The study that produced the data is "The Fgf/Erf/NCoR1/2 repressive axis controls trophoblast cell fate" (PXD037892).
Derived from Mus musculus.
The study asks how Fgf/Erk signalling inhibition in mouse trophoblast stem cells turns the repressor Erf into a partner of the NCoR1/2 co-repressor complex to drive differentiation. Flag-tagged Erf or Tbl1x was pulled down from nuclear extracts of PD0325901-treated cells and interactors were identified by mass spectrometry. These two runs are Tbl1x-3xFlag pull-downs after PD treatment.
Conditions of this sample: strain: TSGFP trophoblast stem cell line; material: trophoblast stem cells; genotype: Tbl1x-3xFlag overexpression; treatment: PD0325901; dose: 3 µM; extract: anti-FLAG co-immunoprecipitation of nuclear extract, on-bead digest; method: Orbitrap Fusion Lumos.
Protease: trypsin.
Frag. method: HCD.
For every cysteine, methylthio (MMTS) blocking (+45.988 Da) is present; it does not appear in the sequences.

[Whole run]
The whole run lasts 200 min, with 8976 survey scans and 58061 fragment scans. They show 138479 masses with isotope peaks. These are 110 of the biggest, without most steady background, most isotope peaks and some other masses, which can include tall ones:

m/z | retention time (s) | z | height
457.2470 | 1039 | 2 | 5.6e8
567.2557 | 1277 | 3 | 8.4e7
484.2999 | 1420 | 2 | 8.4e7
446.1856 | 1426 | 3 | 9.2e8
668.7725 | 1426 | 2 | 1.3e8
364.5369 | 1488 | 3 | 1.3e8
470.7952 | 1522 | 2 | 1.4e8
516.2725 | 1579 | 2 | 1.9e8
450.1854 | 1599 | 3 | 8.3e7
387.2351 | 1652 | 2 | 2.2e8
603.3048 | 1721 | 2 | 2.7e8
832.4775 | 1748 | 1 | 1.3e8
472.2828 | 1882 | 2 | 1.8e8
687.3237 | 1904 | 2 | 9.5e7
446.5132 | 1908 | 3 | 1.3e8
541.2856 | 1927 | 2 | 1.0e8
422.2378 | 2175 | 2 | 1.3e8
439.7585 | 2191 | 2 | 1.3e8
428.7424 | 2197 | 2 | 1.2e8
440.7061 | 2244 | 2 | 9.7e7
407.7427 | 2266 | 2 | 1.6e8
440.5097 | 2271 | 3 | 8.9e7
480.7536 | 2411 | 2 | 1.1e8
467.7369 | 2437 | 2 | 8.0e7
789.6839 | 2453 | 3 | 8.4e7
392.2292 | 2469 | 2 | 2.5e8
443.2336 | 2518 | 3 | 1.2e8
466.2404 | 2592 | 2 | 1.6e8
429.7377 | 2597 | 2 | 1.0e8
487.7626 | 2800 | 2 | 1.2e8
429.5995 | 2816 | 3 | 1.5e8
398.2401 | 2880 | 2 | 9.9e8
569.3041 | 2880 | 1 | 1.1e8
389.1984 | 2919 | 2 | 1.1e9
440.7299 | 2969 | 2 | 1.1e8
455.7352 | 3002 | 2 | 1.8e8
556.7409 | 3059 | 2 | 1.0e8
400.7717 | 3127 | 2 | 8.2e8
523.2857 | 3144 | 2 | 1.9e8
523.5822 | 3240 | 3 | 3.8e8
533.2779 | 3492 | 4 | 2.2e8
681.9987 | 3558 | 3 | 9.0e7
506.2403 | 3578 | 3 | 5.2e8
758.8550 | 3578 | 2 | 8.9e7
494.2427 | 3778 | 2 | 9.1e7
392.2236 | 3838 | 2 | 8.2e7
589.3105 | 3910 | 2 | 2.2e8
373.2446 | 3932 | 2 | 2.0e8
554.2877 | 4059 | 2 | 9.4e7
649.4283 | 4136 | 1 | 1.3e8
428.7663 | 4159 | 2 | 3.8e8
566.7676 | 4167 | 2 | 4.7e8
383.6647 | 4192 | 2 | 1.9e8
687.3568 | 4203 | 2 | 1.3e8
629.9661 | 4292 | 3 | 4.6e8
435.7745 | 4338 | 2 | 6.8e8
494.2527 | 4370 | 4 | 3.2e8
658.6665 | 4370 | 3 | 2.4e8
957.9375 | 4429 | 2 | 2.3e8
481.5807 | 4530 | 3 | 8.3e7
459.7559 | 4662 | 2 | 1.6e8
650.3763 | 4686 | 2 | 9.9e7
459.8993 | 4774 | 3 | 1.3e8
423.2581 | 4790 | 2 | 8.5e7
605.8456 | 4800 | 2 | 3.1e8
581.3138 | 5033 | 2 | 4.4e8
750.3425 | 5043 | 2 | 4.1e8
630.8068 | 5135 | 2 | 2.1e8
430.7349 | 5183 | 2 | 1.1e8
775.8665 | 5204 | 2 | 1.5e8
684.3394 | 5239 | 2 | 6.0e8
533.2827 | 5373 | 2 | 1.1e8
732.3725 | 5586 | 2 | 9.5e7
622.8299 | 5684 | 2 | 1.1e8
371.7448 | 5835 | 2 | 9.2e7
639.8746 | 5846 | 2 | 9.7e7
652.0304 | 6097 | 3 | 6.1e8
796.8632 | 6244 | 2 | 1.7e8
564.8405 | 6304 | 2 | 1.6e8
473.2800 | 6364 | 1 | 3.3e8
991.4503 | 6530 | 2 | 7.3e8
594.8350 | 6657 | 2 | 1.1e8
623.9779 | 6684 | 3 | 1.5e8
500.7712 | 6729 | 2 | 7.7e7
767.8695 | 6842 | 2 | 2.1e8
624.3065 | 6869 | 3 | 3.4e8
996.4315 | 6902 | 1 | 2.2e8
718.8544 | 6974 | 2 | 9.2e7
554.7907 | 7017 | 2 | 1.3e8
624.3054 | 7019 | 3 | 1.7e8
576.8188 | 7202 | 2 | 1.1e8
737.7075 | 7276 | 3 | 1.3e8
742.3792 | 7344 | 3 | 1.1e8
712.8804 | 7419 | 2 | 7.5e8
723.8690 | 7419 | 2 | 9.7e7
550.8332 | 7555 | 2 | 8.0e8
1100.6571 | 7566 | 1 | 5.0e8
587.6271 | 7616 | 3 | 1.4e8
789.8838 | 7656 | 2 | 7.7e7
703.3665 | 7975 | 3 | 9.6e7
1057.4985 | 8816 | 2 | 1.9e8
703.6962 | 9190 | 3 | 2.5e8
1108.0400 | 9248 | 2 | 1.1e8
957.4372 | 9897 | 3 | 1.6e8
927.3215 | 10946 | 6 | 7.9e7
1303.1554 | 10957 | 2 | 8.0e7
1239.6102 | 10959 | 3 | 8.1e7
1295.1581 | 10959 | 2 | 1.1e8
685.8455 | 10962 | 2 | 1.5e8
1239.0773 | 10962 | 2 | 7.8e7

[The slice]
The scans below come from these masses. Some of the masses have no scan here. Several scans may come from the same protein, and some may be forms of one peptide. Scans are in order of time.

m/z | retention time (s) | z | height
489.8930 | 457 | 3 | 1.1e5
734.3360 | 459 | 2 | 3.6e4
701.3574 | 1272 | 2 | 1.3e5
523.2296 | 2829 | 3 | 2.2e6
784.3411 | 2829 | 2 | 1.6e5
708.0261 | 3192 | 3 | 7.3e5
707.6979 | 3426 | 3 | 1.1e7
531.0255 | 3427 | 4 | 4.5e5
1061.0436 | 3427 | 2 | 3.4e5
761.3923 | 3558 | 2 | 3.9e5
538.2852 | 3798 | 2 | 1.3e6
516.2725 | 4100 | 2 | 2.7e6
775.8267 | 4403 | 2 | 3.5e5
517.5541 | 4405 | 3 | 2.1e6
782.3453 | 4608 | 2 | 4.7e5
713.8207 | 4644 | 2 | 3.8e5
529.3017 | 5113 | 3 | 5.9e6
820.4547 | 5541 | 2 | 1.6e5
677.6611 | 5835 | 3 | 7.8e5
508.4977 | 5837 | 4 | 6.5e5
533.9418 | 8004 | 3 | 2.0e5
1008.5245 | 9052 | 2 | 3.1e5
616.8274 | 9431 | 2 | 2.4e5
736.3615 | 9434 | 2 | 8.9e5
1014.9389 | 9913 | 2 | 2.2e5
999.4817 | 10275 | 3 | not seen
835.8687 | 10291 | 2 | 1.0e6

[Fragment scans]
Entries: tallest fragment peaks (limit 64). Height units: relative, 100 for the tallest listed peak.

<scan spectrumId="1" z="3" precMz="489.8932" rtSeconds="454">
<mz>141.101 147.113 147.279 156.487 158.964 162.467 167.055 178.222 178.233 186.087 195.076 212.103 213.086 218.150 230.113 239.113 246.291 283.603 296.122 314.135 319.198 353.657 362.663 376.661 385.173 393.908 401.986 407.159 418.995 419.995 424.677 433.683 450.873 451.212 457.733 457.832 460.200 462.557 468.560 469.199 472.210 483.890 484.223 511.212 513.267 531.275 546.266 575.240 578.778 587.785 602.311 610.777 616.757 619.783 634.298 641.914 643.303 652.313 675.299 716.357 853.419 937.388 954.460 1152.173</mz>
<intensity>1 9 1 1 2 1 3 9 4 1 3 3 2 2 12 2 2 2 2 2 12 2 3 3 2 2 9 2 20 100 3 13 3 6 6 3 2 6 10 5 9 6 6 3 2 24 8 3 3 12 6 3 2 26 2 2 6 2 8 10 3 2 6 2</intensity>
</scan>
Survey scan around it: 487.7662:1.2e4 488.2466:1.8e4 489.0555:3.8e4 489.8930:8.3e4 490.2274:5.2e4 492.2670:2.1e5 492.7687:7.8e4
What each peak is:
- y11++, 619.78
- y5, 531.28
- b7++, 433.68
- y11-CH4SO++, 587.79
- y3, 319.20
- b2, 230.11
- y7, 716.36
- precursor-CH4SO+++, 468.56
- y1, 147.11
- y10++, 546.27
- y12-NH3++, 675.30
- precursor-NH3+++, 484.22
- y6, 602.31
- precursor-H2O+++, 483.89
- y9, 954.46
- b8++, 469.20
- y8, 853.42
- b7-H2O++, 424.68
- b10++, 575.24
- y11-H2O++, 610.78
- b6++, 376.66
- b2-H2O, 212.10
- b2-NH3, 213.09
- b8-H2O++, 460.20
- internal-PDT, 314.14
- b11-H2O++, 616.76
- b8, 937.39
- internal-APDT, 385.17
- y5-H2O, 513.27
- internal-PDT-H2O, 296.12
- internal-HT, 239.11
- y2, 218.15
- internal-NA, 186.09
Plausible peptides:
- TQM(ox)HTHNAPDTAK [0.99]
From: Nucleolus and neural progenitor protein (Nepro, Q8R2U2)

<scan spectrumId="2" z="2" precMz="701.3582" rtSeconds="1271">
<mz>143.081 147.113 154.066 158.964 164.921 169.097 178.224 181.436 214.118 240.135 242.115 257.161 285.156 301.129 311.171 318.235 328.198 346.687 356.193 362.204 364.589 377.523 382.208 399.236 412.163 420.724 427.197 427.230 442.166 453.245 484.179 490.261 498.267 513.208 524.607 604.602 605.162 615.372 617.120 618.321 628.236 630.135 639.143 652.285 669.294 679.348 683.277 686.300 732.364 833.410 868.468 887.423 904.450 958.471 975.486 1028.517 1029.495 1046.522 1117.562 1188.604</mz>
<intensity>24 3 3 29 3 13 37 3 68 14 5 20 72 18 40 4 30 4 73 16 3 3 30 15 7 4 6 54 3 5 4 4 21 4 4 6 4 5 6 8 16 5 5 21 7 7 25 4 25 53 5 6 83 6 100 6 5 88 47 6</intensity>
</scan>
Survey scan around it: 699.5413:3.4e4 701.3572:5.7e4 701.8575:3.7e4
What each peak is:
- y10, 975.49
- y11, 1046.52
- y9, 904.45
- b5, 356.19
- b4, 285.16
- b3, 214.12
- b6, 427.23
- y8, 833.41
- y12, 1117.56
- a5, 328.20
- y7, 732.36
- b2, 143.08
- b7, 498.27
- a4, 257.16
- y4, 362.20
- a6, 399.24
- y6, 618.32
- y13, 1188.60
- y11-H2O, 1028.52
- y9-NH3, 887.42
- y11-NH3, 1029.50
- y5, 490.26
- y1, 147.11
Plausible peptides:
- AAAAAAAATNQQGSAK [0.99]
From: F-box-like/WD repeat-containing protein TBL1XR1 (Tbl1xr1, Q8BHJ5)

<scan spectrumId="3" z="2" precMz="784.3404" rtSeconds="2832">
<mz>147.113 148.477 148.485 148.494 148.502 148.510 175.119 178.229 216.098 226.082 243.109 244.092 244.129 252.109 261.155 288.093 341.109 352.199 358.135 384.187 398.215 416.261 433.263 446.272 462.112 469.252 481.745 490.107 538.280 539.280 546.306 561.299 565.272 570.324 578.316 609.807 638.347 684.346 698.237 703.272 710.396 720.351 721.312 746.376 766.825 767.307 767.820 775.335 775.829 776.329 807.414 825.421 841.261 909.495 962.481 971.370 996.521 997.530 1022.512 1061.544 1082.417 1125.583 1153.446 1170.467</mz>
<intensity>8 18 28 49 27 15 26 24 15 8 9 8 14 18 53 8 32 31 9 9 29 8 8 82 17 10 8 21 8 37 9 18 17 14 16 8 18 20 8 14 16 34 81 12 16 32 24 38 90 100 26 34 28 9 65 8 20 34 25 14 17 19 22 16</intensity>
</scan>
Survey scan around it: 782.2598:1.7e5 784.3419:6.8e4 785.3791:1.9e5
What each peak is:
- precursor-NH3++ 13C, 776.33
- precursor-NH3++, 775.83
- y8, 962.48
- y2, 261.16
- precursor-H2O++, 775.34
- y7, 825.42
- b3-NH3, 341.11
- y3, 398.22
- b7-NH3, 841.26
- y7-H2O, 807.41
- b10-NH3, 1153.45
- b4-NH3, 490.11
- y6, 710.40
- b10, 1170.47
- a2, 216.10
- y2-NH3, 244.13
- y9, 1061.54
- y4, 469.25
- b3, 358.14
- b2, 244.09
- y1, 147.11
- b2-H2O, 226.08
- y8++, 481.75
- b8, 971.37
Plausible peptides:
- QDNCVHDLQAHNK [0.99]
From: F-box-like/WD repeat-containing protein TBL1XR1 (Tbl1xr1, Q8BHJ5)

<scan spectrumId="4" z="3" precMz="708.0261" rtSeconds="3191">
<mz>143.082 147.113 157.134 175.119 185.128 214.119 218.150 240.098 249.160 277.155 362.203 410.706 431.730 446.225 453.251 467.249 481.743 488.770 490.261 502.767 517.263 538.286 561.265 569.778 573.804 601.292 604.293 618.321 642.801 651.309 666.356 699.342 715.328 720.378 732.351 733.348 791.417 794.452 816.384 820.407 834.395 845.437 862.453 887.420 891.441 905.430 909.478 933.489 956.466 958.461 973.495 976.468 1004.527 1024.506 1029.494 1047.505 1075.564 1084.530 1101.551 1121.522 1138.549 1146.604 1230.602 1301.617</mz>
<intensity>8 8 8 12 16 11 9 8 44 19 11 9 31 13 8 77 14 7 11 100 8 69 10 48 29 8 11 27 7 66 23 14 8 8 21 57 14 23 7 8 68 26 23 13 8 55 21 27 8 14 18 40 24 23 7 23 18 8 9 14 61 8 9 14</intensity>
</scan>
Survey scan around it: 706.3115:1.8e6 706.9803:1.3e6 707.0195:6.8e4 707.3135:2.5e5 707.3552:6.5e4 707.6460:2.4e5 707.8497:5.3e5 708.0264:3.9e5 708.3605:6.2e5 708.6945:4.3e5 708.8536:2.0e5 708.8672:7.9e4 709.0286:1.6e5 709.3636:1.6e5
Against scan 2, the neutral mass is about 720.35 Da heavier. The peaks in common include that scan's y1, y4, y5 and y6.
What each peak is:
- b11++, 502.77
- b10++, 467.25
- b12++, 538.29
- y8, 834.40
- y7, 733.35
- y9, 905.43
- y10, 976.47
- b9++, 431.73
- b13++, 573.80
- y6, 618.32
- b10, 933.49
- b11, 1004.53
- b9, 862.45
- y11, 1047.51
- b12, 1075.56
- b2, 185.13
- y10-H2O, 958.46
- b8, 791.42
- y9-H2O, 887.42
- y4, 362.20
- y5, 490.26
- internal-AAA, 214.12
- y2, 218.15
- internal-AA, 143.08
- b7, 720.38
- a2, 157.13
- b13, 1146.60
- y6-NH3, 601.29
- y1, 147.11
- y11-H2O, 1029.49
- y8-H2O, 816.38
Plausible peptides:
- LAQQHAAAAAAAAAATN(deam)QQGSAK [0.98]
From: F-box-like/WD repeat-containing protein TBL1XR1 (Tbl1xr1, Q8BHJ5)

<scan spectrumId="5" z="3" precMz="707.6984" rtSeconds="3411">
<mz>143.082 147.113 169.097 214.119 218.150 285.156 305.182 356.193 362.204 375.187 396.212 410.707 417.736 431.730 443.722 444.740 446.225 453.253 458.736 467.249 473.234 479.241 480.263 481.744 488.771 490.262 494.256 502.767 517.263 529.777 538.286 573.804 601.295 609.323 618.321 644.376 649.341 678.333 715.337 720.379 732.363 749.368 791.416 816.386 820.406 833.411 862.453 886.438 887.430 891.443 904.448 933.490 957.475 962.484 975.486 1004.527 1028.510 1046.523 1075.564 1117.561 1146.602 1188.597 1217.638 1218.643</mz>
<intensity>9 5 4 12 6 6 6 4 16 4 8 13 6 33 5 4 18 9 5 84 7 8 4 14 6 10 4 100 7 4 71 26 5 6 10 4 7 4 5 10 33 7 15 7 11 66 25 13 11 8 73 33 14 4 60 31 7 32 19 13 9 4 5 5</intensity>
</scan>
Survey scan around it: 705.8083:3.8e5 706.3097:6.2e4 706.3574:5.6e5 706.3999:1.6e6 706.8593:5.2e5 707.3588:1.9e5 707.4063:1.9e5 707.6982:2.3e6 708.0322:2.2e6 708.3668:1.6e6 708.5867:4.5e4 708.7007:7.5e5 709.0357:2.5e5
Compared with scan 4, the neutral mass is about 0.98 Da lighter. The peaks in common include that scan's b12++, b13, b13++, y1, y2, y4, y5 and y6. Moved by the same mass: scan 4's y7 to 732.36, y8 to 833.41, y9 to 904.45, y10 to 975.49, y11 to 1046.52.
What each peak is:
- b11++, 502.77
- b10++, 467.25
- y9, 904.45
- b12++, 538.29
- y8, 833.41
- y10, 975.49
- y7, 732.36
- b9++, 431.73
- b10, 933.49
- y11, 1046.52
- b11, 1004.53
- b13++, 573.80
- b9, 862.45
- b12, 1075.56
- y4, 362.20
- b8, 791.42
- y10-H2O, 957.48
- y12, 1117.56
- y9-H2O, 886.44
- internal-AAA, 214.12
- y9-NH3, 887.43
- y6, 618.32
- y5, 490.26
- b7, 720.38
- b13, 1146.60
- internal-AA, 143.08
- b8++, 396.21
- y10-H2O++, 479.24
- y5-NH3, 473.23
- b6, 649.34
- y11-H2O, 1028.51
- y8-NH3, 816.39
- y3, 305.18
- b14++, 609.32
- internal-AAAA, 285.16
- y2, 218.15
- y6-NH3, 601.30
- y1, 147.11
- b14 13C, 1218.64
- y9-H2O++, 443.72
- y7-NH3, 715.34
- b14, 1217.64
- b10-NH3++, 458.74
- b11-NH3++, 494.26
- b12-NH3++, 529.78
- y13, 1188.60
Plausible peptides:
- LAQQHAAAAAAAAAATNQQGSAK [0.99]
From: F-box-like/WD repeat-containing protein TBL1XR1 (Tbl1xr1, Q8BHJ5)

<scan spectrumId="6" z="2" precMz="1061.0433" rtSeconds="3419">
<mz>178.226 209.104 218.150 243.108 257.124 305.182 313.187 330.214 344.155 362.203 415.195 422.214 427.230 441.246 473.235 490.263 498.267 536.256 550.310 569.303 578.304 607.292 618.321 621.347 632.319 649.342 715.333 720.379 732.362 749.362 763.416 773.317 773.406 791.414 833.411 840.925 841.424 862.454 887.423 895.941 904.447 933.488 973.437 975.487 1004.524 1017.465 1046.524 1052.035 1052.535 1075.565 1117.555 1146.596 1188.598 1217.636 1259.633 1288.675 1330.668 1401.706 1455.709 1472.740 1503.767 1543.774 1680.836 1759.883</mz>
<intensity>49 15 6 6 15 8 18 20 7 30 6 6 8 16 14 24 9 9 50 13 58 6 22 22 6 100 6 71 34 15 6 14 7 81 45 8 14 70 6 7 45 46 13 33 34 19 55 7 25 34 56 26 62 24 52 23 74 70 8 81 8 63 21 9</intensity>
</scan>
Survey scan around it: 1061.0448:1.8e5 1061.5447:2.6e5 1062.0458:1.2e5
Same neutral mass as scan 5, at another charge and at about the same time. The peaks in common include that scan's y6, y7, y8, y9, y10, y11, y12 and y13.
What each peak is:
- b6, 649.34
- b8, 791.41
- y17, 1472.74
- y15, 1330.67
- b7, 720.38
- y16, 1401.71
- b9, 862.45
- y18, 1543.77
- y13, 1188.60
- b5, 578.30
- y12, 1117.56
- y11, 1046.52
- y14, 1259.63
- a5, 550.31
- b10, 933.49
- y8, 833.41
- y9, 904.45
- y7, 732.36
- b12, 1075.57
- b11, 1004.52
- y10, 975.49
- y4, 362.20
- b13, 1146.60
- precursor-NH3++, 1052.54
- y5, 490.26
- b14, 1217.64
- b15, 1288.68
- a6, 621.35
- y6, 618.32
- y19, 1680.84
- b3, 313.19
- b4, 441.25
- internal-HA, 209.10
- internal-QQ, 257.12
- y5-NH3, 473.24
- y19++ 13C, 841.42
- b19, 1759.88
- b17, 1503.77
- y17-NH3, 1455.71
- y3, 305.18
- y19++, 840.93
- y20-H2O++, 895.94
- precursor-H2O++, 1052.04
- internal-TNQ, 344.16
- b8-H2O, 773.41
- y7-NH3, 715.33
- internal-NQ, 243.11
- a8, 763.42
- b6-NH3, 632.32
- y9-NH3, 887.42
- internal-ATNQ, 415.20
- y2, 218.15
Plausible peptides:
- LAQQHAAAAAAAAAATNQQGSAK [0.99]
From: F-box-like/WD repeat-containing protein TBL1XR1 (Tbl1xr1, Q8BHJ5)

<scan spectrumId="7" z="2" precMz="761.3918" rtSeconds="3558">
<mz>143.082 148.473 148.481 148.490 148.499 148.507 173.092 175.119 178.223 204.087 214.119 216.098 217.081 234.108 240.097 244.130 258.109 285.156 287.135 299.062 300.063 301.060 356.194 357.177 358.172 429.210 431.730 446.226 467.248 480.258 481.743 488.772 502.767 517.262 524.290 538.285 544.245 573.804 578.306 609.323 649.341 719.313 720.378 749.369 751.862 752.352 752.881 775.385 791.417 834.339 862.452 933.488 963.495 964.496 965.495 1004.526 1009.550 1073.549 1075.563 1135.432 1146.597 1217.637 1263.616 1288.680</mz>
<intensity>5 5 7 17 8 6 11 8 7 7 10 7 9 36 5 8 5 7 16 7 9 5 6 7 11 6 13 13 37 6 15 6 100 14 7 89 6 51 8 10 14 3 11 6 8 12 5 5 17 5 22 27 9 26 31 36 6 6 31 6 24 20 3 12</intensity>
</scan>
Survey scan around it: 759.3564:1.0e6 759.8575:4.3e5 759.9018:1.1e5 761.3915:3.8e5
Against scan 6, this peptide measures about 599.30 Da lighter. Recurring here: scan 6's b8, b9, b10, b11, b12, b13, b14 and b15. Moved by the same mass: that scan's y8 to 234.11 (y2 here).
What each peak is:
- b11++, 502.77
- b12++, 538.29
- b13++, 573.80
- b10++, 467.25
- b11, 1004.53
- y2, 234.11
- b12, 1075.56
- b10, 933.49
- b13, 1146.60
- b9, 862.45
- b14, 1217.64
- b8, 791.42
- y3-H2O, 287.14
- b6, 649.34
- b9++, 431.73
- b15, 1288.68
- b7, 720.38
- internal-AT, 173.09
- y4-H2O, 358.17
- b14++, 609.32
- internal-AAA, 214.12
- y2-NH3, 217.08
- internal-AAT, 244.13
- b5, 578.31
- y2-H2O, 216.10
- internal-AAAA, 285.16
- y5-H2O, 429.21
- precursor-NH3++, 752.88
- internal-AA, 143.08
Plausible peptides:
- LAQQHAAAAAAAAAATN [0.99]
From: F-box-like/WD repeat-containing protein TBL1XR1 (Tbl1xr1, Q8BHJ5)

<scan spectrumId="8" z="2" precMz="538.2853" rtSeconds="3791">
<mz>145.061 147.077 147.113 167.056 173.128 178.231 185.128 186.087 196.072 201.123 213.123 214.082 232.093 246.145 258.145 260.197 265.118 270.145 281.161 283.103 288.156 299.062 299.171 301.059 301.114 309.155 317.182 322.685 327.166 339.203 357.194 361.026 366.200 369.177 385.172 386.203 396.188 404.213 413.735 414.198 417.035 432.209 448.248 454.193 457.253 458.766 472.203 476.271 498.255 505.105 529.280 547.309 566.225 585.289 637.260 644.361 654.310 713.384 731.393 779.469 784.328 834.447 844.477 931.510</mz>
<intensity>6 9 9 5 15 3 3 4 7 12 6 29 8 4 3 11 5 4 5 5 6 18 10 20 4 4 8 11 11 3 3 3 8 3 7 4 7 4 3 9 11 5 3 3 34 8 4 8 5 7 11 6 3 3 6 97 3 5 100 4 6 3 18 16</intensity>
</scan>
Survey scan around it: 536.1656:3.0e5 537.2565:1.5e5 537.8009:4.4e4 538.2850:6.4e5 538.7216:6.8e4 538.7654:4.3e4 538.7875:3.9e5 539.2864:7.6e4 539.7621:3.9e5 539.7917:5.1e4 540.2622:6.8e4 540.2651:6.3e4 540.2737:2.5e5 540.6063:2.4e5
What each peak is:
- y7, 731.39
- y6, 644.36
- y9-H2O++, 457.25
- b3-H2O, 214.08
- y8, 844.48
- y9, 931.51
- internal-SL-CO, 173.13
- internal-SL, 201.12
- y6++, 322.69
- b4-H2O, 327.17
- y2, 260.20
- precursor-H2O++, 529.28
- y1, 147.11
- b5-H2O, 414.20
- b3, 232.09
- y4, 476.27
- y7++, 366.20
- internal-PASE, 385.17
- b2, 145.06
- y5, 547.31
- internal-SSL, 288.16
- b5, 432.21
- internal-PASEL, 498.26
- y7-H2O, 713.38
- internal-SSL-H2O, 270.15
- a5, 404.21
- y7-H2O++, 357.19
- y8-H2O++, 413.74
Plausible peptides:
- GSSLSPASELK [0.99]
From: Scm-like with four mbt domains 2 (Sfmbt2, Q3UH63)

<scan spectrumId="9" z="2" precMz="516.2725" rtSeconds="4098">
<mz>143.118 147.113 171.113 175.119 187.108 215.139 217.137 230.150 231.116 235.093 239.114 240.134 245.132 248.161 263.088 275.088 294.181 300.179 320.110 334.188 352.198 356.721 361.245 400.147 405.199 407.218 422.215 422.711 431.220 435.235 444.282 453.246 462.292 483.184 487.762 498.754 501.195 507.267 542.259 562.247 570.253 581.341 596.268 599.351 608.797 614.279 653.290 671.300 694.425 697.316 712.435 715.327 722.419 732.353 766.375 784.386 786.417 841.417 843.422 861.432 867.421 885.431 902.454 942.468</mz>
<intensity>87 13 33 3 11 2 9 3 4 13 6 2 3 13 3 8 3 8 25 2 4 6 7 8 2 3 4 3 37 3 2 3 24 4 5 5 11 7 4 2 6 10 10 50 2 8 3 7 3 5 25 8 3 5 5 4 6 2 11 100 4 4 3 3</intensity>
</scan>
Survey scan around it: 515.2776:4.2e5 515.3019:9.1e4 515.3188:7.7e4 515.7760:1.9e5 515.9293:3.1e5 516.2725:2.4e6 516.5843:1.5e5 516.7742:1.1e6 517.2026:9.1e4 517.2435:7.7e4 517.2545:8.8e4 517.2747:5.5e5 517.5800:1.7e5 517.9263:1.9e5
What each peak is:
- y7, 861.43
- a2, 143.12
- y5, 599.35
- y7++, 431.22
- b2, 171.11
- y6, 712.44
- b3, 320.11
- y4, 462.29
- y1, 147.11
- internal-IC-CO, 235.09
- y2, 248.16
- y7-H2O, 843.42
- internal-CIHT, 501.20
- y5-H2O, 581.34
- y5++, 300.18
- internal-CIH, 400.15
- precursor-H2O++, 507.27
- b6, 671.30
- y3, 361.25
- b5, 570.25
- y6++, 356.72
- internal-HT, 239.11
- y8++, 487.76
- b7-H2O, 766.38
- b7, 784.39
- b8, 885.43
- a5, 542.26
- b8-H2O, 867.42
- y7-H2O++, 422.22
- internal-IHT, 352.20
- internal-HTLT, 453.25
- b6-H2O, 653.29
- y2-H2O, 230.15
- internal-IC, 263.09
- y7-NH3++, 422.71
- y6-H2O, 694.43
- y4-H2O, 444.28
- internal-TL, 215.14
- internal-IHT-H2O, 334.19
Plausible peptides:
- GICIHTLTK [0.99]
From: F-box-like/WD repeat-containing protein TBL1XR1 (Tbl1xr1, Q8BHJ5)

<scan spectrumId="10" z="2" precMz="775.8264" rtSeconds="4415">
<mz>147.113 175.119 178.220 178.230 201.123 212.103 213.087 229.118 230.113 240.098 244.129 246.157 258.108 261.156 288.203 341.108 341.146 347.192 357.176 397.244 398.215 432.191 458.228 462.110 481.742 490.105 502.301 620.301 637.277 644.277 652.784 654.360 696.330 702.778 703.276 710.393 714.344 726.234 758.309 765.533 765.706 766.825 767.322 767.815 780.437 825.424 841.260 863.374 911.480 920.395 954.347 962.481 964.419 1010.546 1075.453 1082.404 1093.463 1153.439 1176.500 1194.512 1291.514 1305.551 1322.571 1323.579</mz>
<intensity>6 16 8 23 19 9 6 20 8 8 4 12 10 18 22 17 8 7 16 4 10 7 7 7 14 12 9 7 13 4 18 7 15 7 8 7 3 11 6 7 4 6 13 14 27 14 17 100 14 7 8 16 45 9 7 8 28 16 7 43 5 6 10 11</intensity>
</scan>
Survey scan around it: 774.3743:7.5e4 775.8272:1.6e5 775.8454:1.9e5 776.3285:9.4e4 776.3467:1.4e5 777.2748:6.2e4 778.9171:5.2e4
Relative to scan 3, the neutral mass is about 17.03 Da lighter. Recurring here: that scan's y1, y2, y3, y6, y7, y8 and y8++. Moved by the same mass: that scan's b3 to 341.11, b8 to 954.35, b10 to 1153.44.
What each peak is:
- y2, 261.16
- b7, 841.26
- b3, 341.11
- b10, 1153.44
- y8, 962.48
- y8++, 481.74
- y7, 825.42
- b4, 490.11
- b6, 726.23
- y3, 398.22
- b8, 954.35
- b9, 1082.40
- b12++ 13C, 703.28
- y6-NH3++, 347.19
- a4, 462.11
- b12++, 702.78
- y6, 710.39
- precursor-H2O++, 766.83
- y1, 147.11
- y2-NH3, 244.13
Plausible peptides:
- (pyro)-QDNCVHDLQAHNK [0.99]
From: F-box-like/WD repeat-containing protein TBL1XR1 (Tbl1xr1, Q8BHJ5)
Probable second peptide in the scan: VEQTETPEMMEAR (2+, m/z 775.84): y1 175.12, b2 229.12, y2 246.16, b3 357.18, b4 458.23, y5 637.28, y7 863.37, y8 964.42, y9 1093.46, y10 1194.51, y11 1322.57

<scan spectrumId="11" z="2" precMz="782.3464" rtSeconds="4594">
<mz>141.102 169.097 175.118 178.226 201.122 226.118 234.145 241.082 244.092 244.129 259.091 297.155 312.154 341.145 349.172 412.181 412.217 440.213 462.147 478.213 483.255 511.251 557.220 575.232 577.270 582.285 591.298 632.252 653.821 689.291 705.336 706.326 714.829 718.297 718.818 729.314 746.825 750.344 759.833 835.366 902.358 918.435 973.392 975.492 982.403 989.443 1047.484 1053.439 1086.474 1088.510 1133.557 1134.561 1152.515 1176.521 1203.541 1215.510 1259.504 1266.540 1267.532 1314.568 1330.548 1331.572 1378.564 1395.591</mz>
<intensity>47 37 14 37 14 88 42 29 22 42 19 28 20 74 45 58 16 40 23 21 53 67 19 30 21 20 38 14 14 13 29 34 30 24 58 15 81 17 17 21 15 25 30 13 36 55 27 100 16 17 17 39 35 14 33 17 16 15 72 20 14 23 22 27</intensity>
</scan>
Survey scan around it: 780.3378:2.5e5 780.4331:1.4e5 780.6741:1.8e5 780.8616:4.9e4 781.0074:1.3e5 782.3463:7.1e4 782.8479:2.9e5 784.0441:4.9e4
What each peak is:
- y9, 1053.44
- internal-PQ, 226.12
- y13++, 746.83
- internal-PQD, 341.15
- y11, 1267.53
- b5, 511.25
- b4, 412.18
- y9-CH4SO, 989.44
- a5, 483.26
- a2, 141.10
- y3, 349.17
- internal-DK, 244.13
- y2, 234.15
- internal-PQDV, 440.21
- y5, 591.30
- b2, 169.10
- y8, 982.40
- y10, 1152.52
- y6, 706.33
- y11-CH4SO, 1203.54
- b9, 973.39
- y13-CH4SO++, 714.83
- b3, 297.16
- y12, 1395.59
- y12-NH3, 1378.56
- internal-QD, 244.09
- y7, 835.37
- y4, 478.21
- b6, 582.29
- precursor-CH4SO++, 750.34
- y10-CH4SO, 1088.51
- b11, 1215.51
- b10, 1086.47
- b12-CH4SO, 1266.54
- b12, 1330.55
- y6-NH3, 689.29
Plausible peptides:
- APQDVAM(ox)EDLEDKS [0.99]
From: Uncharacterized protein C11orf98 homolog (Q9D937)

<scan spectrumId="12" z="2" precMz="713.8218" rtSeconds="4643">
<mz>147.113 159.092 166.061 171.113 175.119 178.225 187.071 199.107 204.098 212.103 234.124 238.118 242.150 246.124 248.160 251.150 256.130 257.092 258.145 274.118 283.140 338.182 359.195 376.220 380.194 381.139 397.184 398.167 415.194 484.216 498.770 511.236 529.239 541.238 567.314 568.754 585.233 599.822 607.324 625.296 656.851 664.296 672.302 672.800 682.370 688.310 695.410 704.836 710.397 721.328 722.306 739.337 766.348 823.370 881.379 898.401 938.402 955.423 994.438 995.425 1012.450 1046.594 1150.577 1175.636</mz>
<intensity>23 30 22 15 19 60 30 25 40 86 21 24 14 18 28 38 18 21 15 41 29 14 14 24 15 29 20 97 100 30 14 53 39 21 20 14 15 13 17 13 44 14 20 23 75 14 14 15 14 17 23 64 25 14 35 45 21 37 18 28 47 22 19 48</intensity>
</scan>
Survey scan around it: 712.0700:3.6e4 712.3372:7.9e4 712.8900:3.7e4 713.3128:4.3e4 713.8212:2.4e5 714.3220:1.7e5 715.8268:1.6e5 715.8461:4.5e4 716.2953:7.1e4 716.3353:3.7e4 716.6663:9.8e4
What each peak is:
- y4, 415.19
- y4-NH3, 398.17
- internal-GPG, 212.10
- b10, 1012.45
- b9, 898.40
- b2, 274.12
- y2, 204.10
- b5, 529.24
- y10, 955.42
- b9-NH3, 881.38
- W immonium, 159.09
- y2-NH3, 187.07
- internal-PGTNN, 484.22
- internal-PNA, 283.14
- b10-NH3, 995.43
- b8-H2O, 766.35
- internal-PTG-H2O, 238.12
- y10-NH3, 938.40
- y4-H2O, 397.18
- internal-PTG, 256.13
- b10-H2O, 994.44
- a2, 246.12
Plausible peptides:
- WSPTGPGTNNPNAN [0.90]
From: F-box-like/WD repeat-containing protein TBL1XR1 (Tbl1xr1, Q8BHJ5)

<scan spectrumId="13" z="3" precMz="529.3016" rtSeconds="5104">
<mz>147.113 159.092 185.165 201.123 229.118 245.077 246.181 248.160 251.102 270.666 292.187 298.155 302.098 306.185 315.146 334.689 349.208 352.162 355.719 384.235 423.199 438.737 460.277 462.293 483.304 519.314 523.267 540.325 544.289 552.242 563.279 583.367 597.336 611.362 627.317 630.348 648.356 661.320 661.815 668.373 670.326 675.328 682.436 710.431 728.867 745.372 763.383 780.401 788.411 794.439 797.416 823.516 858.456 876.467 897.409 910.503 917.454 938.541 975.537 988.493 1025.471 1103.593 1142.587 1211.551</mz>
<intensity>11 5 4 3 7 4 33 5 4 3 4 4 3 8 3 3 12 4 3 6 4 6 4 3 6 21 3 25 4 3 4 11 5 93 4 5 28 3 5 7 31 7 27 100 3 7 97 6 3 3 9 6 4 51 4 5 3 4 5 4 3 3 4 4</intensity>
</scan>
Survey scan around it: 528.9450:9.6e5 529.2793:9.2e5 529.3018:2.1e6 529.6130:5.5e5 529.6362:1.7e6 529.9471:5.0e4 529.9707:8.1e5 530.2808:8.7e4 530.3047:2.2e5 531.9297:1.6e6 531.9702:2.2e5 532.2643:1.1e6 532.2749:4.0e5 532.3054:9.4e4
What each peak is:
- b7, 710.43
- y7, 763.38
- b6, 611.36
- y8, 876.47
- y6, 648.36
- a7, 682.44
- b5, 540.33
- y5, 519.31
- y3, 349.21
- a6, 583.37
- y1, 147.11
- b6++, 306.19
- internal-ID, 229.12
- y7-H2O, 745.37
- b3, 384.24
- b8, 823.52
- b4, 483.30
- y8++, 438.74
- y2, 248.16
- y9, 975.54
- y6-H2O, 630.35
- internal-DE, 245.08
- y8-H2O, 858.46
- b9, 938.54
- b7++, 355.72
- internal-ID-CO, 201.12
- y4, 462.29
- internal-DEG, 302.10
- b5++, 270.67
- y11, 1103.59
Plausible peptides:
- RQVVGAVIDEGLTTK [0.99]
From: Uncharacterized protein C11orf98 homolog (Q9D937)
Probable second peptide in the scan: KWQTMIEAHVDVK (3+, m/z 528.95): y2 246.18, y4 460.28, b4 544.29, y5 597.34, y6 668.37, b5 675.33, b6 788.41, y7 797.42, y8 910.50, b7 917.45, b8 988.49, y10 1142.59

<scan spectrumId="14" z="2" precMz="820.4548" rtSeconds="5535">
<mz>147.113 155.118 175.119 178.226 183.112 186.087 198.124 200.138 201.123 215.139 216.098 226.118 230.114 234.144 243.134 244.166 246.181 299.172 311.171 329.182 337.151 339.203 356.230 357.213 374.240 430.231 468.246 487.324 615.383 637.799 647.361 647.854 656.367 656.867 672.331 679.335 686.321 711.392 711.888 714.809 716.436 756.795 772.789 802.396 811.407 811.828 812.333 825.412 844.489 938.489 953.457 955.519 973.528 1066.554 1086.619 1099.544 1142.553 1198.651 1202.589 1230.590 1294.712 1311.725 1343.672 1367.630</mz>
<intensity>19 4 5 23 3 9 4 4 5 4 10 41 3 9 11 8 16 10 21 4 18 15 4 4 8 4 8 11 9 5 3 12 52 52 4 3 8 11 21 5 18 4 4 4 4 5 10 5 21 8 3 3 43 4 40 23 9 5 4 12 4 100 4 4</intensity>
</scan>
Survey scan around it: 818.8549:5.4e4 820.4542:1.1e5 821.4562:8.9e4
What each peak is:
- y11, 1311.73
- y11++ 13C, 656.87
- y11++, 656.37
- y8, 973.53
- internal-QP, 226.12
- y9, 1086.62
- y7, 844.49
- b3-H2O, 311.17
- y12-NH3++, 711.89
- y1, 147.11
- y6, 716.44
- y2, 246.18
- internal-PQL, 339.20
- y11-NH3++, 647.85
- y4, 487.32
- internal-LE, 243.13
- y12-H2O++, 711.39
- internal-SQ, 216.10
- y5, 615.38
- y3, 374.24
- internal-PQLE, 468.25
- b2, 201.12
- y3-NH3, 357.21
- b3, 329.18
- y3-H2O, 356.23
- internal-LE-CO, 215.14
- internal-QP-CO, 198.12
- internal-QT, 230.11
- y8-H2O, 955.52
- b2-H2O, 183.11
- y11-H2O++, 647.36
Plausible peptides:
- LSQPQLEQTQLQVK [0.99]
From: BRCA2-interacting transcriptional repressor EMSY (Emsy, Q8BMB0)

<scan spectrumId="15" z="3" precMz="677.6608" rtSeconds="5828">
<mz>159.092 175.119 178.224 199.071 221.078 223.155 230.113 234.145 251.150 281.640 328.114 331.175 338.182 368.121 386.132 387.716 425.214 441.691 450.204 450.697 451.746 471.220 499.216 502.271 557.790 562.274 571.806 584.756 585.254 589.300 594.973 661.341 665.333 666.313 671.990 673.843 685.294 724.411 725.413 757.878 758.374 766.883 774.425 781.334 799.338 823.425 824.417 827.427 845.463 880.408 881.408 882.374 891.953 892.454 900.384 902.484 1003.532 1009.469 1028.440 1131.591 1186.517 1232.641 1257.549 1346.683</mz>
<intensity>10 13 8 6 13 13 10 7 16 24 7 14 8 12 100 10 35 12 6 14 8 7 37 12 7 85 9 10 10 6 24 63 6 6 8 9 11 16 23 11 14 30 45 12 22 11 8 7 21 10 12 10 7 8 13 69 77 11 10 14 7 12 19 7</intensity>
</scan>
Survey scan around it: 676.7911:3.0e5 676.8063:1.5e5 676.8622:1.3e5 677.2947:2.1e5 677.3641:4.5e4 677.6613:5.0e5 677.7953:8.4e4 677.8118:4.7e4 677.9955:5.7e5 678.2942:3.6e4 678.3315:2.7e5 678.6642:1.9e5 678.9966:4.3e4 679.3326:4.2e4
What each peak is:
- b3, 386.13
- y4, 562.27
- y9, 1003.53
- y8, 902.48
- y5, 661.34
- y6, 774.43
- b4, 499.22
- y3, 425.21
- y13++, 766.88
- y15+++, 594.97
- y4++, 281.64
- b6, 799.34
- y7, 845.46
- b11, 1257.55
- internal-HI, 251.15
- b7++, 450.70
- y10, 1131.59
- y13-NH3++, 758.37
- y5++, 331.18
- a2, 221.08
- internal-HI-CO, 223.16
- b7, 900.38
- y1, 175.12
- y9++, 502.27
- b6-H2O, 781.33
- b7-H2O++, 441.69
- b3-H2O, 368.12
- y11, 1232.64
- b5, 685.29
- y14++, 823.43
- y13-H2O++, 757.88
- b10-H2O++ 13C, 585.25
- b7-H2O, 882.37
- b10-H2O++, 584.76
- b8, 1028.44
- internal-TQ, 230.11
- W immonium, 159.09
- y6++, 387.72
- y12++, 673.84
- y15++ 13C, 892.45
- y8++, 451.75
- y2, 338.18
- precursor-NH3+++, 671.99
- y12, 1346.68
- y10-NH3++, 557.79
- y15++, 891.95
- a4, 471.22
- b10, 1186.52
- y12-NH3++, 665.33
Plausible peptides:
- CVHIWNTQTGALVHSYR [0.99]
From: F-box-like/WD repeat-containing protein TBL1XR1 (Tbl1xr1, Q8BHJ5)

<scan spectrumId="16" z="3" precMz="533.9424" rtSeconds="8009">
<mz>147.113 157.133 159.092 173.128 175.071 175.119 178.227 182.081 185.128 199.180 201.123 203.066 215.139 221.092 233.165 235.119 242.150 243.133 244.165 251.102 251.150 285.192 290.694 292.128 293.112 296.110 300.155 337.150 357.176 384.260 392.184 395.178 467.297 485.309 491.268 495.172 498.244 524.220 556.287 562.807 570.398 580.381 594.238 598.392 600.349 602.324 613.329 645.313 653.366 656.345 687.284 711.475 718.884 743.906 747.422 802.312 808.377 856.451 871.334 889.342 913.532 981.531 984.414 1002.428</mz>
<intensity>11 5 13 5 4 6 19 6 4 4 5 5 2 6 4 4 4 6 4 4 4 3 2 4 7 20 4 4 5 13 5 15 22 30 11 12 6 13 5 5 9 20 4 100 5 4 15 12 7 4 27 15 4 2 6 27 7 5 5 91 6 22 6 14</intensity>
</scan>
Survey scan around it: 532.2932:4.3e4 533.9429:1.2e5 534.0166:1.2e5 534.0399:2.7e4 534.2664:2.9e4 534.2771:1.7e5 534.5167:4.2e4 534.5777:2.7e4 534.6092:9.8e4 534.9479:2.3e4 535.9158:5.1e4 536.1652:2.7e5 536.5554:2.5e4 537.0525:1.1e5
What each peak is:
- b6, 598.39
- y7, 889.34
- b5, 485.31
- y5, 687.28
- y6, 802.31
- b5-H2O, 467.30
- y2, 296.11
- b6-H2O, 580.38
- b7, 711.48
- y3, 395.18
- y8, 1002.43
- b4, 384.26
- y4, 524.22
- internal-SDYE, 495.17
- y1, 147.11
- a6, 570.40
- internal-YE, 293.11
- b9, 913.53
- y8-H2O, 984.41
- internal-SD, 203.07
- y7-H2O, 871.33
- internal-VT-CO, 173.13
- internal-VT, 201.12
- internal-YEV, 392.18
- internal-SD-CO, 175.07
- b3, 285.19
- b6-H2O++, 290.69
- internal-TL, 215.14
Plausible peptides:
- KGVVTLLSDYEVCK [0.99]
From: mRNA turnover protein 4 homolog (Mrto4, Q9D0I8)

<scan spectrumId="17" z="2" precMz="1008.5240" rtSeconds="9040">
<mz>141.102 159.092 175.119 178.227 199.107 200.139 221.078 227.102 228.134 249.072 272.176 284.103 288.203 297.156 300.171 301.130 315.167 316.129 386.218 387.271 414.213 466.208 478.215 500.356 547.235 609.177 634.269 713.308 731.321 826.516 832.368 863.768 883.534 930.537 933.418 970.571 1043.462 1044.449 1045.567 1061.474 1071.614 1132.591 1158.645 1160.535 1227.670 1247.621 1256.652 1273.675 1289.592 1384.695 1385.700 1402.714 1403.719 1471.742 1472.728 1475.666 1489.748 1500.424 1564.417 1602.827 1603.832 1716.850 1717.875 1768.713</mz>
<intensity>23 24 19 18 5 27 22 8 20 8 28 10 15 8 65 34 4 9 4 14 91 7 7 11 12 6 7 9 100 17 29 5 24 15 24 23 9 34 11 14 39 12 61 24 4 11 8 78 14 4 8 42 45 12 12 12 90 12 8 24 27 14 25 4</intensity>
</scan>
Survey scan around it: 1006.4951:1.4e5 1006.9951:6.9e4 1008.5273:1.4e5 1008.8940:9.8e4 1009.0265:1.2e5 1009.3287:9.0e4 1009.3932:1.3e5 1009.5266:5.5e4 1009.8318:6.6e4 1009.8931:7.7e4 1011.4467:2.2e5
What each peak is:
- b3, 414.21
- y14, 1489.75
- y12, 1273.68
- b2, 300.17
- y11, 1158.65
- y13 13C, 1403.72
- y13, 1402.71
- y10, 1071.61
- internal-WN, 301.13
- a2, 272.18
- internal-NL-CO, 200.14
- y15 13C, 1603.83
- W immonium, 159.09
- y15, 1602.83
- y8, 883.53
- y9, 970.57
- internal-NL, 228.13
- y1, 175.12
- y7, 826.52
- y2, 288.20
- y3, 387.27
- y14-NH3, 1472.73
- y14-H2O, 1471.74
- y4, 500.36
- y12-NH3, 1256.65
- y13-NH3, 1385.70
- internal-NLS-H2O, 297.16
- internal-PT, 199.11
- y13-H2O, 1384.70
- a3, 386.22
- internal-NLS, 315.17
Plausible peptides:
- IWNLSEN(deam)STSGPTQLVLR [0.99]
From: F-box-like/WD repeat-containing protein TBL1XR1 (Tbl1xr1, Q8BHJ5)

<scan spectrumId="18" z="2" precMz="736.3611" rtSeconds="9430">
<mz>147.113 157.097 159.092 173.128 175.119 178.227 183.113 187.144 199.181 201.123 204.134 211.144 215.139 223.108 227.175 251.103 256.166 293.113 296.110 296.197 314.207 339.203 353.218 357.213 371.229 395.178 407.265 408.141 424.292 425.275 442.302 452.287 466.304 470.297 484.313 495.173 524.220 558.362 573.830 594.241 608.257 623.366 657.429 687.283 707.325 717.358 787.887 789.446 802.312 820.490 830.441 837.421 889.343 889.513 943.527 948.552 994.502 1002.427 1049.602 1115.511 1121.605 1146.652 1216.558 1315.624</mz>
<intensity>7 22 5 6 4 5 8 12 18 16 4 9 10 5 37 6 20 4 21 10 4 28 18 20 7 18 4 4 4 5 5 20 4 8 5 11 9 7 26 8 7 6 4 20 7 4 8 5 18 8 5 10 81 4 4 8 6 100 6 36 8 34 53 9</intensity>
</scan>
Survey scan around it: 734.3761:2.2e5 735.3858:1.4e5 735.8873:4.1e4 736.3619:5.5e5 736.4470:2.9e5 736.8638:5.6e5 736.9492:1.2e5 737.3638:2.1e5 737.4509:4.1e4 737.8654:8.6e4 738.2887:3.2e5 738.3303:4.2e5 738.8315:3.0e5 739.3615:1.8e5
Compared with scan 16, this peptide measures about 128.10 Da lighter. Recurring here: scan 16's y1, y2, y3, y4, y5, y6, y7 and y8. Moved by the same mass: that scan's b3 to 157.10 (b2 here), b4 to 256.17 (b3 here), b5 to 357.21 (b4 here), b6 to 470.30 (b5 here).
What each peak is:
- y8, 1002.43
- y7, 889.34
- y10, 1216.56
- y9, 1115.51
- b4-H2O, 339.20
- b2, 157.10
- y2, 296.11
- y5, 687.28
- b5-H2O, 452.29
- b3, 256.17
- b4, 357.21
- y6, 802.31
- y3, 395.18
- internal-VT, 201.12
- internal-TL-CO, 187.14
- internal-SDYE, 495.17
- internal-VTL-H2O, 296.20
- internal-TL, 215.14
- y11, 1315.62
- y4, 524.22
- internal-VT-H2O, 183.11
- b5, 470.30
- y1, 147.11
- internal-VT-CO, 173.13
- a5, 442.30
- internal-VTL, 314.21
- internal-DYE, 408.14
- internal-YE, 293.11
Plausible peptides:
- GVVTLLSDYEVCK [0.99]
From: mRNA turnover protein 4 homolog (Mrto4, Q9D0I8)
Probable second peptide in the scan: LLVPTQYVGAIIGK (2+, m/z 736.45): y2 204.13, b2 227.18, y6 558.36, y7 657.43, y8 820.49, y9 948.55, y10 1049.60, y11 1146.65

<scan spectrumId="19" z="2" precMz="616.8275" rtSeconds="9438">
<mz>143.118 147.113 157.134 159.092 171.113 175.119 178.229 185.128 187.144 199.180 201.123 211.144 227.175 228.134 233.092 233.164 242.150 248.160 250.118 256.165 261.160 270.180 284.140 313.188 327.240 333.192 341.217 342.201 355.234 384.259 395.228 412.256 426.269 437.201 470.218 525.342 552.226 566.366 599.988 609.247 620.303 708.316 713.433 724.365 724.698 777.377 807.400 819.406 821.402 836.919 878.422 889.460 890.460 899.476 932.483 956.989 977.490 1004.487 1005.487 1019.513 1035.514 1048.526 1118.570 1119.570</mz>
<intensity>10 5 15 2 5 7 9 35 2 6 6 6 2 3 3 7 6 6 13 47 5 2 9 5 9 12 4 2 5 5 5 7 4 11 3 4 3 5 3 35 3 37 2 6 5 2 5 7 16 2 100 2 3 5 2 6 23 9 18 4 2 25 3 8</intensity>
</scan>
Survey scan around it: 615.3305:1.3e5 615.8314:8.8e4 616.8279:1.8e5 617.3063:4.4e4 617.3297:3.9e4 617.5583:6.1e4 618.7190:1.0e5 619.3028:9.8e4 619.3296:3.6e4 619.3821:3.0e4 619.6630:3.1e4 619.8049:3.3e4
What each peak is:
- y8, 878.42
- b3, 256.17
- y6, 708.32
- b2, 185.13
- y5, 609.25
- y10, 1048.53
- y9, 977.49
- y7, 821.40
- a2, 157.13
- y3, 437.20
- internal-AV-CO, 143.12
- a4, 327.24
- y11, 1119.57
- y1, 175.12
- b5, 412.26
- internal-AAV, 242.15
- internal-AV, 171.11
- b4, 355.23
- a5, 384.26
- internal-AVGL, 341.22
- b6, 525.34
- internal-AVG, 228.13
- y4, 552.23
- internal-VGL, 270.18
Plausible peptides:
- LAAVGLVGDLCR [0.99]
From: Importin subunit beta-1 (Kpnb1, P70168)

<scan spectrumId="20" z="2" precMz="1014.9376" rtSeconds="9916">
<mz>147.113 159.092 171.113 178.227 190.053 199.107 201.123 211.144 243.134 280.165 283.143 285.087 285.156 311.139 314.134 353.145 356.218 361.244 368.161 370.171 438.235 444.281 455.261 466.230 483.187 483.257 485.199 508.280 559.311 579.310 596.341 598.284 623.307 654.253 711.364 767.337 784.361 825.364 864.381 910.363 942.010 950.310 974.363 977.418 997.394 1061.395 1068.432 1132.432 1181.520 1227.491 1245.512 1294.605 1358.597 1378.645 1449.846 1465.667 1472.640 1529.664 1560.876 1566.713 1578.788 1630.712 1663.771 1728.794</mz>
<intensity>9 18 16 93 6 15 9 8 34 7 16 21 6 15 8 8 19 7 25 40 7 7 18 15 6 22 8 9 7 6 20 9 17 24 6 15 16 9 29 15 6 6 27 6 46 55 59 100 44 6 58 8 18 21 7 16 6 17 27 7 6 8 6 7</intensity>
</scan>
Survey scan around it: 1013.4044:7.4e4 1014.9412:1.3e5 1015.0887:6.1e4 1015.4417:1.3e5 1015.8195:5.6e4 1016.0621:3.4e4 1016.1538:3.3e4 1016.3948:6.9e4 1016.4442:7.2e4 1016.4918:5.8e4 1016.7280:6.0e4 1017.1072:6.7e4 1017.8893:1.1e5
What each peak is:
- y10, 1132.43
- y10-CH4SO, 1068.43
- y11, 1245.51
- y9, 1061.40
- y9-CH4SO, 997.39
- y11-CH4SO, 1181.52
- internal-PTGN, 370.17
- y16++, 864.38
- y8, 974.36
- b6-NH3, 654.25
- internal-PTGNL, 483.26
- internal-PTGNLL, 596.34
- y12, 1358.60
- W immonium, 159.09
- y5, 623.31
- y14, 1529.66
- y14-CH4SO, 1465.67
- b7, 784.36
- y8-CH4SO, 910.36
- b7-NH3, 767.34
- y4, 508.28
- y7, 825.36
- y1, 147.11
- y12-CH4SO, 1294.61
- internal-DPT, 314.13
- y15, 1630.71
- y4-CH4SO, 444.28
- y5-CH4SO, 559.31
- y15-CH4SO, 1566.71
- y3, 361.24
- y13, 1472.64
- y16-CH4SO, 1663.77
- internal-GNL, 285.16
Plausible peptides:
- WDPTGNLLASCSDDM(ox)TLK [0.99]
From: F-box-like/WD repeat-containing protein TBL1XR1 (Tbl1xr1, Q8BHJ5)

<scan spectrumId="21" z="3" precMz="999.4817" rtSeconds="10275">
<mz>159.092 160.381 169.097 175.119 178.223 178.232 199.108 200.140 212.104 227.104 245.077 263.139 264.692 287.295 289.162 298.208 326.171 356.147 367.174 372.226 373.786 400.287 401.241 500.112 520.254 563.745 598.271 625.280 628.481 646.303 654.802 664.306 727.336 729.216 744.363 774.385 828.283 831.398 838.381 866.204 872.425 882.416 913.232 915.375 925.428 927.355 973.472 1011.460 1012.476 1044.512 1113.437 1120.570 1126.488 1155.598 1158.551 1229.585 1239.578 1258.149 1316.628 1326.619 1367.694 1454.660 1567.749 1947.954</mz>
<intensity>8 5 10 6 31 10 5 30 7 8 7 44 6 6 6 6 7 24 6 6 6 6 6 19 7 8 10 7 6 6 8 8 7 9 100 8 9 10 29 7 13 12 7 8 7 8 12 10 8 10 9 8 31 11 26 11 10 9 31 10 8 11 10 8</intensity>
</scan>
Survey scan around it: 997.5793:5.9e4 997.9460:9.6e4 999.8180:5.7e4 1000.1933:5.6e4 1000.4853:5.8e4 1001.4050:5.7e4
What each peak is:
- y7, 744.36
- y13, 1316.63
- b10, 1126.49
- y11, 1158.55
- y8, 872.43
- b8, 882.42
- y9, 973.47
- b13, 1454.66
- y12, 1229.59
- b11, 1239.58
- y10, 1044.51
- b14, 1567.75
- b12, 1326.62
- b9, 1011.46
- b10++, 563.75
- b12-H2O++, 654.80
- y7-NH3, 727.34
- internal-ED, 245.08
- b5, 625.28
- y2, 289.16
- y1, 175.12
Plausible peptides:
- HMNLEGSIEDLSQLLSANATQPGATENR [0.99]
From: Nucleolus and neural progenitor protein (Nepro, Q8R2U2)

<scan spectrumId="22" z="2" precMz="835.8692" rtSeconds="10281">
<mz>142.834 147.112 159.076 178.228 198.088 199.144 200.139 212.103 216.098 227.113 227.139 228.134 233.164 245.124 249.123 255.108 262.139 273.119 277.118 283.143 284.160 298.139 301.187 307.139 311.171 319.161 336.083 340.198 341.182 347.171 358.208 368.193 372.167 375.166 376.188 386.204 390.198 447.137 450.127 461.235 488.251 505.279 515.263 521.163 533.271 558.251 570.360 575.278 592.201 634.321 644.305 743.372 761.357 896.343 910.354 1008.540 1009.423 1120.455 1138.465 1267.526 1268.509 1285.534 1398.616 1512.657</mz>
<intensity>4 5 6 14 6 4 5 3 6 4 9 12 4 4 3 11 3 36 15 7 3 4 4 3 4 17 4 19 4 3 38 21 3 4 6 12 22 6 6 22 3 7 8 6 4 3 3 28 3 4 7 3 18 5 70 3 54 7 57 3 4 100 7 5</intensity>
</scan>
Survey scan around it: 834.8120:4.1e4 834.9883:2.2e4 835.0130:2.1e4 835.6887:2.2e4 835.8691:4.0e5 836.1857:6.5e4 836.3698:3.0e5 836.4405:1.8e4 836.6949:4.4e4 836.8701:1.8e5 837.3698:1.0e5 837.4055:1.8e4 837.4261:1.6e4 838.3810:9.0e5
What each peak is:
- y11, 1285.53
- y8, 910.35
- y10, 1138.47
- y9, 1009.42
- a5, 358.21
- b4, 273.12
- y6, 575.28
- y4, 390.20
- y5, 461.24
- b5-H2O, 368.19
- y7, 761.36
- y3, 319.16
- internal-FE, 277.12
- b5, 386.20
- internal-GGI, 228.13
- b4-H2O, 255.11
- b6-H2O, 515.26
- y12, 1398.62
- a6, 505.28
- b7-H2O, 644.31
- y10-H2O, 1120.46
- internal-FEV, 376.19
- b3, 216.10
- b3-H2O, 198.09
- b2, 159.08
- internal-CWNA, 521.16
- internal-CWN, 450.13
- y1, 147.11
- y14, 1512.66
- a4, 245.12
- internal-CW, 336.08
- y11-NH3, 1268.51
- b6, 533.27
- internal-FE-CO, 249.12
- y11-H2O, 1267.53
- y2, 262.14
- y6-NH3, 558.25
- internal-WNA, 372.17
- b8-H2O, 743.37
Plausible peptides:
- GTGGIFEVCWNAAGDK [0.99]
From: F-box-like/WD repeat-containing protein TBL1XR1 (Tbl1xr1, Q8BHJ5)

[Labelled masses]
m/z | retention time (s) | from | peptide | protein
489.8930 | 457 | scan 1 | TQM(ox)HTHNAPDTAK | Nepro
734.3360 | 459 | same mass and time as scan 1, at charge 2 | TQM(ox)HTHNAPDTAK | Nepro
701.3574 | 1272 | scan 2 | AAAAAAAATNQQGSAK | Tbl1xr1
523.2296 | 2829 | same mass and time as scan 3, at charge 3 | QDNCVHDLQAHNK | Tbl1xr1
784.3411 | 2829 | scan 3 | QDNCVHDLQAHNK | Tbl1xr1
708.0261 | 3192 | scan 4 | LAQQHAAAAAAAAAATN(deam)QQGSAK | Tbl1xr1
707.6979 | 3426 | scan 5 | LAQQHAAAAAAAAAATNQQGSAK | Tbl1xr1
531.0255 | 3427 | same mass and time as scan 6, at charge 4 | LAQQHAAAAAAAAAATNQQGSAK | Tbl1xr1
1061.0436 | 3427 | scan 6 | LAQQHAAAAAAAAAATNQQGSAK | Tbl1xr1
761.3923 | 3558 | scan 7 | LAQQHAAAAAAAAAATN | Tbl1xr1
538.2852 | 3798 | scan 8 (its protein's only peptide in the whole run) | GSSLSPASELK | Sfmbt2 (rests on one peptide)
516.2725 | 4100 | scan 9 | GICIHTLTK | Tbl1xr1
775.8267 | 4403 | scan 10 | (pyro)-QDNCVHDLQAHNK | Tbl1xr1
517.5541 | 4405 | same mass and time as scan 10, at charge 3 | (pyro)-QDNCVHDLQAHNK | Tbl1xr1
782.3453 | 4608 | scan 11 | APQDVAM(ox)EDLEDKS | Uncharacterized protein C11orf98 homolog (Q9D937)
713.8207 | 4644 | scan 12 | WSPTGPGTNNPNAN | Tbl1xr1
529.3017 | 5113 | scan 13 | RQVVGAVIDEGLTTK | Uncharacterized protein C11orf98 homolog (Q9D937)
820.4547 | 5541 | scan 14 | LSQPQLEQTQLQVK | Emsy
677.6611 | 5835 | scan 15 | CVHIWNTQTGALVHSYR | Tbl1xr1
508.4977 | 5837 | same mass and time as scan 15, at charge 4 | CVHIWNTQTGALVHSYR | Tbl1xr1
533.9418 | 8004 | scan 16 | KGVVTLLSDYEVCK | Mrto4
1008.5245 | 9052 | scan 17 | IWNLSEN(deam)STSGPTQLVLR | Tbl1xr1
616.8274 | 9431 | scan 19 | LAAVGLVGDLCR | Kpnb1
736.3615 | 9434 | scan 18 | GVVTLLSDYEVCK | Mrto4
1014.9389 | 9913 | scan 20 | WDPTGNLLASCSDDM(ox)TLK | Tbl1xr1
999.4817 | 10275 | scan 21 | HMNLEGSIEDLSQLLSANATQPGATENR | Nepro
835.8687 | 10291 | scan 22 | GTGGIFEVCWNAAGDK | Tbl1xr1

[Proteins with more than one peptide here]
- Scans 1 and 21: 2 peptides of Nucleolus and neural progenitor protein (Nepro, Q8R2U2). These scans cover residues 97-124 and 538-550 of its 564 residues.
- Scans 2, 3, 4, 5, 6, 7, 9, 10, 12, 15, 17, 20 and 22: 10 peptides of F-box-like/WD repeat-containing protein TBL1XR1 (Tbl1xr1, Q8BHJ5). These scans cover residues 103-125, 195-212, 357-374, 380-392, 399-412, 432-440 and 465-497 of its 514 residues.
- Scans 11 and 13: 2 peptides of Uncharacterized protein C11orf98 homolog (Q9D937). These scans cover residues 34-48 and 110-123 of its 123 residues.
- Scans 16 and 18: 2 peptides of mRNA turnover protein 4 homolog (Mrto4, Q9D0I8). These scans cover residues 164-177 of its 239 residues.